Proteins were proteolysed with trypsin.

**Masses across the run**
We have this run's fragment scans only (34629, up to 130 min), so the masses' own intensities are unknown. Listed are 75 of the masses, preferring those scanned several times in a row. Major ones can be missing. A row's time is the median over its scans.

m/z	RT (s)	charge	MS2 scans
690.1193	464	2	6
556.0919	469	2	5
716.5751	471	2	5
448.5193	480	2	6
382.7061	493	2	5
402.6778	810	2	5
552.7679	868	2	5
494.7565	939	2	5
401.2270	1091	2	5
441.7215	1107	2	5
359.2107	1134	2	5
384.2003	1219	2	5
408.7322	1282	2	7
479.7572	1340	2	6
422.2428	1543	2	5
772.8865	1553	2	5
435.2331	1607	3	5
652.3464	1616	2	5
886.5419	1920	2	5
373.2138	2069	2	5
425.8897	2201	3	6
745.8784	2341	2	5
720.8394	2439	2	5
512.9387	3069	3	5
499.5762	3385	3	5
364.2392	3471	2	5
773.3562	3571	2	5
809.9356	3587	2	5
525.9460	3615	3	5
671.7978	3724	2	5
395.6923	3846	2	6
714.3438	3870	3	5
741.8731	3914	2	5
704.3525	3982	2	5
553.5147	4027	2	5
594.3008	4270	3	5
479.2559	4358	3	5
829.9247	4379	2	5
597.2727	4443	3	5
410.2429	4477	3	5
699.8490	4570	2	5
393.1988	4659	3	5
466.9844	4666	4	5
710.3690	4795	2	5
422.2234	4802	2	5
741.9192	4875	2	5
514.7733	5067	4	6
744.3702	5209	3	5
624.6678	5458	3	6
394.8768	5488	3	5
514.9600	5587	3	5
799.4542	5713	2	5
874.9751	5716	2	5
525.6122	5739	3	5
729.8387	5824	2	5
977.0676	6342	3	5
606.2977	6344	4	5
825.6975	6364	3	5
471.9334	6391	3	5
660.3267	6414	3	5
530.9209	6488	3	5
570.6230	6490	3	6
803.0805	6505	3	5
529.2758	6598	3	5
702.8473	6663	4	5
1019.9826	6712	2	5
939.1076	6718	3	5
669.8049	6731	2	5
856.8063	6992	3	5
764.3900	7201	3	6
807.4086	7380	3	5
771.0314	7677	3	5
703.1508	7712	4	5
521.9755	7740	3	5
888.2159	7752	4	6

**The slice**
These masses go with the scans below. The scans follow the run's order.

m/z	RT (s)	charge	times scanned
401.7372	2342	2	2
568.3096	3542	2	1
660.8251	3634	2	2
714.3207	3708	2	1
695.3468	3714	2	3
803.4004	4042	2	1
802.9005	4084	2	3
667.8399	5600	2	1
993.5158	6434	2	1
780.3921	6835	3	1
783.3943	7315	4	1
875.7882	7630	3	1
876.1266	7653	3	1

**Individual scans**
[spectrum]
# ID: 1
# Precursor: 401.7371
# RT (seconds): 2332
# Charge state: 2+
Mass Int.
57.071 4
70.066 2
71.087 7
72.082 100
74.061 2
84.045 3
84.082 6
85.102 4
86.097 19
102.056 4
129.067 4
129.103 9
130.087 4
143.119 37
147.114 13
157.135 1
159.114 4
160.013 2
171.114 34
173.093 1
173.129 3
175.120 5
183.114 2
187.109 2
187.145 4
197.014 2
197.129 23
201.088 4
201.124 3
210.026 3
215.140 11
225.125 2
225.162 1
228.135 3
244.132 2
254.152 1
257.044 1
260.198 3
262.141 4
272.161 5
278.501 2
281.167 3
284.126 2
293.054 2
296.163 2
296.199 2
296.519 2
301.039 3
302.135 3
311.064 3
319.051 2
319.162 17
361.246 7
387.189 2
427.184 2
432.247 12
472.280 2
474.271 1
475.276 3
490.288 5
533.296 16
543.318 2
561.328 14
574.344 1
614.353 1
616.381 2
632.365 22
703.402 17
Ions assigned: 72.082 Imm-V; 74.061 Imm-T; 84.082 Imm-K-17; 86.097 Imm-L/I; 129.103 y1-18; 130.087 y1-17; 143.119 a2; 147.114 y1; 171.114 b2; 173.129 internal-VT-28; 183.114 internal-VT-18; 187.145 internal-TI-28; 197.129 internal-TI-18; 201.124 internal-VT; 215.140 internal-TI; 244.132 y2-18; 254.152 internal-AVT-18; 262.141 y2; 272.161 internal-AVT; 302.135 y3-17; 319.162 y3; 387.189 internal-TIGD; 432.247 y4; 533.296 y5; 614.353 y6-18; 632.365 y6; 703.402 y7
Best match: VAVTIGDK - 99%

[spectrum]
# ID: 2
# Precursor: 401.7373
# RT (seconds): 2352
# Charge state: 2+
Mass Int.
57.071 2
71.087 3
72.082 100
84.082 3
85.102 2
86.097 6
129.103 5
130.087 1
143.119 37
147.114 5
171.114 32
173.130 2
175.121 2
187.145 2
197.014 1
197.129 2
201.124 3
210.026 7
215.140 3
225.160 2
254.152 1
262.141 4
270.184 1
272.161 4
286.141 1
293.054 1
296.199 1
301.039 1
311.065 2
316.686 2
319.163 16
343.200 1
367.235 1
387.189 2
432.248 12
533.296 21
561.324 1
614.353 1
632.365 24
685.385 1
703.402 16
The same precursor as scan 1 and at about the same time. Recurring here: scan 1's b2, y1, y2, y3, y4, y5, y6 and y7.
Ions assigned: 72.082 Imm-V; 84.082 Imm-K-17; 86.097 Imm-L/I; 129.103 y1-18; 130.087 y1-17; 143.119 a2; 147.114 y1; 171.114 b2; 173.130 internal-VT-28; 187.145 internal-TI-28; 197.129 internal-TI-18; 201.124 internal-VT; 215.140 internal-TI; 254.152 internal-AVT-18; 262.141 y2; 270.184 b3; 272.161 internal-AVT; 286.141 internal-IGD; 316.686 y6^2+; 319.163 y3; 343.200 y7-18^2+; 387.189 internal-TIGD; 432.248 y4; 533.296 y5; 614.353 y6-18; 632.365 y6; 685.385 y7-18; 703.402 y7
Best match: VAVTIGDK - 99%

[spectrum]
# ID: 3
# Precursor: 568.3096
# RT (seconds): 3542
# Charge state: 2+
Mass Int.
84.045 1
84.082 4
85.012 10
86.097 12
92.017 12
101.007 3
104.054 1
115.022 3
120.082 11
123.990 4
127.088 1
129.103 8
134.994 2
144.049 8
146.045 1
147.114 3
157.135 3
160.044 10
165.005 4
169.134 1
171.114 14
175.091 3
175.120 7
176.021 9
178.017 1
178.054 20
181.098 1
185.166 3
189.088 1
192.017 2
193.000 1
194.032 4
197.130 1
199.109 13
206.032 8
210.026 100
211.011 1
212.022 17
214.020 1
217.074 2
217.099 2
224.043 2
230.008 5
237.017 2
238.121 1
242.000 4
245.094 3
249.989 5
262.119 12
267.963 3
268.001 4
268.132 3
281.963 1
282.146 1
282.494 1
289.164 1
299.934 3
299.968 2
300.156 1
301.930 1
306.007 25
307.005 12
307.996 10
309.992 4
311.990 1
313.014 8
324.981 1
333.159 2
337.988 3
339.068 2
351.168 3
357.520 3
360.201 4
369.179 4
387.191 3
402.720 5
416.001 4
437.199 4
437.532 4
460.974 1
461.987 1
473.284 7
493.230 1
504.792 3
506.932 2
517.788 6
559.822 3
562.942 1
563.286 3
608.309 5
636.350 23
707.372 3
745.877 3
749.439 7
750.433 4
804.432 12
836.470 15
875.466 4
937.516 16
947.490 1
Ions assigned: 86.097 Imm-L/I; 171.114 a2; 175.120 y1; 181.098 b2-18; 199.109 b2; 282.146 b3-18; 289.164 y2; 300.156 b3; 360.201 y3; 369.179 b4-18; 387.191 b4; 473.284 y4; 517.788 y9^2+; 636.350 y5; 749.439 y6; 836.470 y7; 937.516 y8
Best match: TPTSIYLANR - 99%

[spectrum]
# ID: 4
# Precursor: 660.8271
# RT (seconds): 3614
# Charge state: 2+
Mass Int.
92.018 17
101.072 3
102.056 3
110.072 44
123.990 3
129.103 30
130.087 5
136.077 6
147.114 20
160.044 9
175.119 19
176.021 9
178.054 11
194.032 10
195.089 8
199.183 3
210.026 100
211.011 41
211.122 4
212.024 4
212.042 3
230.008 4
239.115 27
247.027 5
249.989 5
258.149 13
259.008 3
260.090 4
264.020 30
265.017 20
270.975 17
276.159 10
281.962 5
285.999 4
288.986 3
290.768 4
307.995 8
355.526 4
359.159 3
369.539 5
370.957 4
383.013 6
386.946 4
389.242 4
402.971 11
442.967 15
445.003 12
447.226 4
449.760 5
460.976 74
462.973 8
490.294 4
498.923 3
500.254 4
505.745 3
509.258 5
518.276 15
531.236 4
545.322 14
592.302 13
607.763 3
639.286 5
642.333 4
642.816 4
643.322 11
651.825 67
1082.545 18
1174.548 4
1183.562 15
Ions assigned: 102.056 Imm-E; 110.072 Imm-H; 129.103 y1-18; 130.087 y1-17; 136.077 Imm-Y; 147.114 y1; 211.122 a2; 239.115 b2; 258.149 y2-18; 276.159 y2; 389.242 y3; 490.294 y4; 592.302 y10^2+; 651.825 p-18^2+; 1082.545 y9; 1174.548 b10
Best match: HTGKDYETIEK - 99%

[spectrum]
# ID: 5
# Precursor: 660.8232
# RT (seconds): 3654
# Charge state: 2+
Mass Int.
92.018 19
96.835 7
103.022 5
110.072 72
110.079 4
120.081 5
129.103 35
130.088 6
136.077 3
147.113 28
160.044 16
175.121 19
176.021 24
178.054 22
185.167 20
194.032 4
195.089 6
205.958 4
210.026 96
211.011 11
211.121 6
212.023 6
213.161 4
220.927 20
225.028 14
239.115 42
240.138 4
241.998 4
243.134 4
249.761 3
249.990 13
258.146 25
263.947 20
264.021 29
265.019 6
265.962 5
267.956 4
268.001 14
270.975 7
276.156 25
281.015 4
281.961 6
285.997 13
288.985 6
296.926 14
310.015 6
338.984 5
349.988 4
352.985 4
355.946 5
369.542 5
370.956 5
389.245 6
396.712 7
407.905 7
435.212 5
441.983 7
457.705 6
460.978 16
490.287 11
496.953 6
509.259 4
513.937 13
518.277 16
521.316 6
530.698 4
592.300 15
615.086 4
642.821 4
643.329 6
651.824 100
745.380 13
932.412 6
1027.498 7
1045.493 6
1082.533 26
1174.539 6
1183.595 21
Same precursor as scan 4. The peaks in common include scan 4's b2, b10, y1, y2, y3, y4, y9 and y10^2+.
Ions assigned: 110.072 Imm-H; 129.103 y1-18; 130.088 y1-17; 136.077 Imm-Y; 147.113 y1; 211.121 a2; 239.115 b2; 258.146 y2-18; 276.156 y2; 389.245 y3; 457.705 b8-18^2+; 490.287 y4; 592.300 y10^2+; 651.824 p-18^2+; 932.412 b8; 1027.498 b9-18; 1045.493 b9; 1082.533 y9; 1174.539 b10; 1183.595 y10
Best match: HTGKDYETIEK - 99%

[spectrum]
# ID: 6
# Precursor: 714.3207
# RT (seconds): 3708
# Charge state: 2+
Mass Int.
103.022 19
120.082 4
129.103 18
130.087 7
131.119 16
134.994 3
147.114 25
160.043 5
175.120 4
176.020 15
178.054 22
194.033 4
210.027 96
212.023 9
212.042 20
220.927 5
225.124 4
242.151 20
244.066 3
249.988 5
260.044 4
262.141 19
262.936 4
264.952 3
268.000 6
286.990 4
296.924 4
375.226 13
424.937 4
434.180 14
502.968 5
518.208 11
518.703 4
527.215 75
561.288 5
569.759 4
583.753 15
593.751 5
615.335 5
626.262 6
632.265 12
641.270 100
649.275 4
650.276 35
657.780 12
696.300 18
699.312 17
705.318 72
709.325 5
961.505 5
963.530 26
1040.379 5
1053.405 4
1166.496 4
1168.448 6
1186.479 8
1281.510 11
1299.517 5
Ions assigned: 129.103 y1-18; 130.087 y1-17; 147.114 y1; 225.124 b2-17; 242.151 b2; 262.141 y2; 375.226 y3; 561.288 y5; 593.751 y12^2+; 649.275 y13-17^2+; 657.780 y13^2+; 705.318 p-18^2+; 1053.405 b11; 1166.496 b12; 1186.479 y12; 1281.510 b13
Best match: IQASGGLSDADIDK with a calcium ion in place of two protons (+37.947 Da); the site is not settled - 40%

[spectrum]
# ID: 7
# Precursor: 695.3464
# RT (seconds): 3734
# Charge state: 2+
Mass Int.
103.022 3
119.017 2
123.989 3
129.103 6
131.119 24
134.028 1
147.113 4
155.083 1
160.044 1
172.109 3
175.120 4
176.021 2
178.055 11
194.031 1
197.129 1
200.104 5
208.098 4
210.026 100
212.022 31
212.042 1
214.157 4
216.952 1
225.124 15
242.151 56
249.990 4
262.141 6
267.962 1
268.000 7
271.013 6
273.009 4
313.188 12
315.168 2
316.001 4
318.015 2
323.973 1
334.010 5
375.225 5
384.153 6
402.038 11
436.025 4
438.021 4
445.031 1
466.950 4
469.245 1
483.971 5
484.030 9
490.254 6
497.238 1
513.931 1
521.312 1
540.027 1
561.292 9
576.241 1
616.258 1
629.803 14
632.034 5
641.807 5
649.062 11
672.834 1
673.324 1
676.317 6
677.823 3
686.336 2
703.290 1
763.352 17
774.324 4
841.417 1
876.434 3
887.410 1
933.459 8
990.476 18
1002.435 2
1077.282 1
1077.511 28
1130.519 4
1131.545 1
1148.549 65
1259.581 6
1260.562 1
Ions assigned: 129.103 y1-18; 147.113 y1; 172.109 internal-QA-28; 200.104 internal-QA; 214.157 a2; 225.124 b2-17; 242.151 b2; 262.141 y2; 313.188 b3; 315.168 internal-SGGL; 375.225 y3; 490.254 y4; 497.238 b6-17; 561.292 y5; 629.803 y13-18^2+; 676.317 y6; 763.352 y7; 876.434 y8; 933.459 y9; 990.476 y10; 1077.511 y11; 1148.549 y12; 1259.581 y13-17
Best match: IQASGGLSDADIDK - 99%

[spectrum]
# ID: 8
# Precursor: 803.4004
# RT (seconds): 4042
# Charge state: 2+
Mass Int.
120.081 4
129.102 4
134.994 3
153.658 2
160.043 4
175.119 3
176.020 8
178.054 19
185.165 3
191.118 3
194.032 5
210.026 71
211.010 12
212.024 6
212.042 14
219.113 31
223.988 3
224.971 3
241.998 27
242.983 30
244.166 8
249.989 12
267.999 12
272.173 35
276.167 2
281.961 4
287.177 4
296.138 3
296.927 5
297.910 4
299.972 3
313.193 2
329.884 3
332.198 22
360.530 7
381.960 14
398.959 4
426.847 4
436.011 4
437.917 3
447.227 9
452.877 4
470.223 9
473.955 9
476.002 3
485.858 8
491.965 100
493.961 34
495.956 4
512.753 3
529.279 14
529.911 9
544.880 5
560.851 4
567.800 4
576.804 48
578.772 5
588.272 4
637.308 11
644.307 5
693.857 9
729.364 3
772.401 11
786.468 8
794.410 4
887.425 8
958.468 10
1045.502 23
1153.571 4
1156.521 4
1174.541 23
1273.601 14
Ions assigned: 120.081 Imm-F; 175.119 y1; 191.118 a2; 219.113 b2; 272.173 y2; 332.198 b3; 529.279 y5; 578.772 y11-18^2+; 637.308 y12^2+; 644.307 y6; 693.857 y13^2+; 729.364 y14^2+; 772.401 y7; 887.425 y8; 958.468 y9; 1045.502 y10; 1156.521 y11-18; 1174.541 y11; 1273.601 y12
Best match: FAIVESADKDAGEPR via the M+1 peak - 99%

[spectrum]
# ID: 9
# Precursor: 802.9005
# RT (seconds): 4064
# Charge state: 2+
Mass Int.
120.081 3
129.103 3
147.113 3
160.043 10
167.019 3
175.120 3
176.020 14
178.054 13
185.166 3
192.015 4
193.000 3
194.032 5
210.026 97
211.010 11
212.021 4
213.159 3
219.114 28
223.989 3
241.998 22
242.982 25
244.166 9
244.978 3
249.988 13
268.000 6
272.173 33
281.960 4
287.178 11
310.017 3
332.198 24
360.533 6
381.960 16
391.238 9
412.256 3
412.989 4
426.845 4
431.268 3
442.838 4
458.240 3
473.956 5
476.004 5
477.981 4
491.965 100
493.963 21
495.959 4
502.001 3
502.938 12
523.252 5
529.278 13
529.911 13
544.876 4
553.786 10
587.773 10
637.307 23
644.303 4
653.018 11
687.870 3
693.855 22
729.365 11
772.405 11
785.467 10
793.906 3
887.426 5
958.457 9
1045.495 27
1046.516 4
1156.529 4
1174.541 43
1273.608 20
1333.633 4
Ions assigned: 120.081 Imm-F; 175.120 y1; 219.114 b2; 272.173 y2; 332.198 b3; 431.268 b4; 458.240 y4; 523.252 y10^2+; 529.278 y5; 587.773 y11^2+; 637.307 y12^2+; 644.303 y6; 693.855 y13^2+; 729.365 y14^2+; 772.405 y7; 793.906 p-18^2+; 887.426 y8; 958.457 y9; 1045.495 y10; 1156.529 y11-18; 1174.541 y11; 1273.608 y12; 1333.633 b13
Best match: FAIVESADKDAGEPR - 99%

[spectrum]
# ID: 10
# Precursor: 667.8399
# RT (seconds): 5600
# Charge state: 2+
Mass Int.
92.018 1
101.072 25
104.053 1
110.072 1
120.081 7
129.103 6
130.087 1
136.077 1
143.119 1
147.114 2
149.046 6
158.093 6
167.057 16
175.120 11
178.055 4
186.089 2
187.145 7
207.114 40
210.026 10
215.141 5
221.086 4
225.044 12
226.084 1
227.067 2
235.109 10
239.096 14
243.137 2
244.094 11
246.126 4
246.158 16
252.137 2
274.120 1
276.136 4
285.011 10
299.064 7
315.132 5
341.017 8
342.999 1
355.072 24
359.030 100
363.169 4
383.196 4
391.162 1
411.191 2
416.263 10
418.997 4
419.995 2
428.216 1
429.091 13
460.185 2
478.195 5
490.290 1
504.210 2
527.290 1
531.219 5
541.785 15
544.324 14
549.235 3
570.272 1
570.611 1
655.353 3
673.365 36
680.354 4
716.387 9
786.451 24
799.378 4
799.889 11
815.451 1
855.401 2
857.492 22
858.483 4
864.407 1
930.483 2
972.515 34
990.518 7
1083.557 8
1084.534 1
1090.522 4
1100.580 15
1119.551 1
Ions assigned: 101.072 Imm-Q; 120.081 Imm-F; 158.093 y1-17; 175.120 y1; 186.089 internal-QG; 207.114 a2; 215.141 internal-IE-28; 235.109 b2; 243.137 internal-IE; 244.094 internal-QD; 246.158 y2; 276.136 internal-FQ; 315.132 internal-QDA; 363.169 b3; 391.162 internal-FQD; 416.263 y4; 428.216 internal-QDAI; 460.185 b4-18; 478.195 b4; 527.290 y5-17; 531.219 b5-18; 541.785 y10-18^2+; 544.324 y5; 549.235 b5; 655.353 y6-18; 673.365 y6; 786.451 y7; 857.492 y8; 972.515 y9; 1083.557 y10-17; 1100.580 y10
Best match: SFQDAIEQGIAR - 99%

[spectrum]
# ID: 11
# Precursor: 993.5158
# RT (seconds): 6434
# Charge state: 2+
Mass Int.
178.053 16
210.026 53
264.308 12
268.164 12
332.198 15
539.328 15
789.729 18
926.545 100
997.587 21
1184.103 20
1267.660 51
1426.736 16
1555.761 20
Ions assigned: 268.164 internal-APV; 332.198 b3; 926.545 y10; 997.587 y11; 1426.736 y15; 1555.761 y16
Best match: IFAVEDENAAPVTAALAAGR - 90%

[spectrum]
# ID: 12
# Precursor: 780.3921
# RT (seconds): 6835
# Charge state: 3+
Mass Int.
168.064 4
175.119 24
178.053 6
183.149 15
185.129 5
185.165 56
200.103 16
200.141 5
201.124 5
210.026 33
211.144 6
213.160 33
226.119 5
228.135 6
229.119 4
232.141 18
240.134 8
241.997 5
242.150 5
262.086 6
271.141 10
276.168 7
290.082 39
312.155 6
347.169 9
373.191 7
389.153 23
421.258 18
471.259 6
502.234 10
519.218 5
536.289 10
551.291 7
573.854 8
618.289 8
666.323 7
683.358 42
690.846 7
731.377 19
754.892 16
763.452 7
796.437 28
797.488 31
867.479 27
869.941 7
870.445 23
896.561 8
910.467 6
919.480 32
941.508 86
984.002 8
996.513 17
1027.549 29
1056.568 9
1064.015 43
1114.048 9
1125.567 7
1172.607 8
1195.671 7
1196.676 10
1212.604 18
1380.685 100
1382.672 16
Ions assigned: 175.119 y1; 185.129 internal-AL; 185.165 a2; 201.124 internal-VT; 213.160 b2; 229.119 internal-EV; 262.086 internal-C[Carbamidomethyl]E-28; 290.082 internal-C[Carbamidomethyl]E; 373.191 b3; 389.153 internal-VC[Carbamidomethyl]E; 421.258 y3; 502.234 b4; 536.289 y4; 666.323 y5-17; 683.358 y5; 690.846 y12^2+; 754.892 y13^2+; 796.437 y6; 867.479 y7; 869.941 y15^2+; 910.467 y16-18^2+; 919.480 y16^2+; 984.002 y17^2+; 996.513 y8; 1064.015 y18^2+; 1125.567 y9; 1212.604 y10; 1380.685 y12
Best match: IVC[Carbamidomethyl]EVTEKPASEEALFDFVR - 99%

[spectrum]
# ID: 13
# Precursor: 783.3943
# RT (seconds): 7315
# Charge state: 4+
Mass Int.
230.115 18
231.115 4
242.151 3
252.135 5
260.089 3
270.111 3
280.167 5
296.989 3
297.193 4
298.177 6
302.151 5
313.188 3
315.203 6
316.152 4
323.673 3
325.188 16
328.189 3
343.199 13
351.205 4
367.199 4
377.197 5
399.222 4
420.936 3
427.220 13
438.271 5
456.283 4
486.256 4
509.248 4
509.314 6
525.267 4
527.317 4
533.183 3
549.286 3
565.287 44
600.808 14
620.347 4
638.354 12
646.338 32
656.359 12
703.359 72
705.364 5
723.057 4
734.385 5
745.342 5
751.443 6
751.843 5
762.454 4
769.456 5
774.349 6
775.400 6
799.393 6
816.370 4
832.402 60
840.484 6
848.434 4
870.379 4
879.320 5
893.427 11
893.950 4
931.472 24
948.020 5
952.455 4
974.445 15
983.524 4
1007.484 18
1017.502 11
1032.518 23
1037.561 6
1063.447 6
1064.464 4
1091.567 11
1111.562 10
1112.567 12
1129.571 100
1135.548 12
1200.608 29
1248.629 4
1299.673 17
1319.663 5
Ions assigned: 230.115 b3; 242.151 internal-LAG; 260.089 internal-SGD; 280.167 internal-PTV-18; 298.177 internal-PTV; 315.203 a4; 316.152 internal-SDI; 323.673 y6^2+; 325.188 b4-18; 328.189 internal-DIV; 343.199 b4; 377.197 y3; 399.222 internal-DIVA; 427.220 internal-PTVE; 438.271 b5-18; 456.283 b5; 509.314 b6-18; 527.317 b6; 549.286 y5; 565.287 y11^2+; 600.808 y12^2+; 638.354 b7-18; 646.338 y6; 656.359 b7; 703.359 y7; 751.443 b8-18; 769.456 b8; 799.393 y16-17^2+; 832.402 y8; 840.484 b9; 931.472 y9; 1032.518 y10; 1037.561 b12-18; 1111.562 y11-18; 1112.567 y11-18 13C; 1129.571 y11; 1200.608 y12; 1299.673 y13
Best match: GATILAELAGTGMSGDASDIVAPTVEGPTAAMR - 99%

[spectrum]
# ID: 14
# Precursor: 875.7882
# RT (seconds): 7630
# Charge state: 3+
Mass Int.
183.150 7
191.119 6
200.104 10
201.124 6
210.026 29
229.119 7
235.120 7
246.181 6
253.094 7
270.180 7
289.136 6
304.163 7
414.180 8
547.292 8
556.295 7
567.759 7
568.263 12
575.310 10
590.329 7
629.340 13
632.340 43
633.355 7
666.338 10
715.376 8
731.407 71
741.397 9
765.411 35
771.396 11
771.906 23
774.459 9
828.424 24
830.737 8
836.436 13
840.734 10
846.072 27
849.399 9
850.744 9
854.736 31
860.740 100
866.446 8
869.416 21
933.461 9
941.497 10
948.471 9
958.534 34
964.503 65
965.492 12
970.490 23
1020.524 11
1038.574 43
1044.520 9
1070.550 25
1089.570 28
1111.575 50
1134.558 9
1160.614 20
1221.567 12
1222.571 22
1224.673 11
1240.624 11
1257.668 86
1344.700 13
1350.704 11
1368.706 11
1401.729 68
Ions assigned: 200.104 internal-AQ; 235.120 b2; 270.180 internal-IVG; 304.163 y2; 414.180 internal-PAMN; 547.292 b10-18^2+; 556.295 b10^2+; 575.310 y5; 629.340 y12^2+; 632.340 y6; 666.338 b6; 731.407 y7; 765.411 b7; 836.436 b8; 941.497 y9-17; 958.534 y9; 964.503 b9; 1089.570 y10; 1111.575 b10; 1160.614 y11; 1224.673 b11; 1257.668 y12; 1344.700 y13; 1350.704 b13-18; 1368.706 b13; 1401.729 y14
Best match: HPGNLFVAQFIGSPAMNIVGGTIER - 99%

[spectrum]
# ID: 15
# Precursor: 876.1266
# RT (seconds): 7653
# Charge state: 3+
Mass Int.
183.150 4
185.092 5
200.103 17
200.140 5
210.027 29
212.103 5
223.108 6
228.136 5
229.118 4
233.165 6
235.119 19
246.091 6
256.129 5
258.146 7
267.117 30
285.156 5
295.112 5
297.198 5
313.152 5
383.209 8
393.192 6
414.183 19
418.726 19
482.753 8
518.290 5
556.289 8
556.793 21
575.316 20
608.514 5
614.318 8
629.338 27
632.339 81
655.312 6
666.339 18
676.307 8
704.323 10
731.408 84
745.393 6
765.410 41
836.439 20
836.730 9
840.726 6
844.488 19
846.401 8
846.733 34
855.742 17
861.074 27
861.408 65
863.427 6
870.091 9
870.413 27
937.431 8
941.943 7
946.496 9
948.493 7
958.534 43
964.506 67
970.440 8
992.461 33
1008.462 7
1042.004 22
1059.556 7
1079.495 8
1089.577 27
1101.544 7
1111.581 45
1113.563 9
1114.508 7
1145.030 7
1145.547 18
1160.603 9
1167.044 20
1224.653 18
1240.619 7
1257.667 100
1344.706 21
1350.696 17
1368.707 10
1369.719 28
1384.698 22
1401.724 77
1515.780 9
Ions assigned: 185.092 internal-SP; 200.103 internal-AQ; 200.140 internal-NL-28; 228.136 internal-NL; 235.119 b2; 246.091 internal-MN; 256.129 internal-SPA; 258.146 internal-IGS; 285.156 internal-GNL; 313.152 internal-GSPA; 383.209 b7^2+; 414.183 internal-PAMN; 418.726 b8^2+; 482.753 b9^2+; 518.290 y4; 556.289 b10^2+; 556.793 b10^2+ 13C; 575.316 y5; 614.318 y6-18; 629.338 y12^2+; 632.339 y6; 666.339 b6; 731.408 y7; 765.410 b7; 836.439 b8; 844.488 y8; 946.496 b9-18; 958.534 y9; 964.506 b9; 1089.577 y10; 1111.581 b10; 1160.603 y11; 1224.653 b11; 1257.667 y12; 1344.706 y13; 1350.696 b13-18; 1368.707 b13; 1369.719 b13 13C; 1384.698 y14-17; 1401.724 y14
Best match: HPGNLFVAQFIGSPAMNIVGGTIER via the M+1 peak - 99%

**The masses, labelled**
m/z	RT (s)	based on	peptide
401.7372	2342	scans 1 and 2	VAVTIGDK
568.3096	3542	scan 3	TPTSIYLANR
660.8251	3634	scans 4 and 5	HTGKDYETIEK
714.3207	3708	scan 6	IQASGGLSDADIDK, carrying a calcium ion in place of two protons (+37.947 Da) at an undetermined site (only a guess)
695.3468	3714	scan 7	IQASGGLSDADIDK
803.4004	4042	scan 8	FAIVESADKDAGEPR via the M+1 peak
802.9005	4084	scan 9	FAIVESADKDAGEPR
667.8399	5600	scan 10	SFQDAIEQGIAR
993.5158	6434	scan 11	IFAVEDENAAPVTAALAAGR
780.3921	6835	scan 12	IVC[Carbamidomethyl]EVTEKPASEEALFDFVR
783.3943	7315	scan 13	GATILAELAGTGMSGDASDIVAPTVEGPTAAMR
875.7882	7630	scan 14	HPGNLFVAQFIGSPAMNIVGGTIER
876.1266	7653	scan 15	HPGNLFVAQFIGSPAMNIVGGTIER via the M+1 peak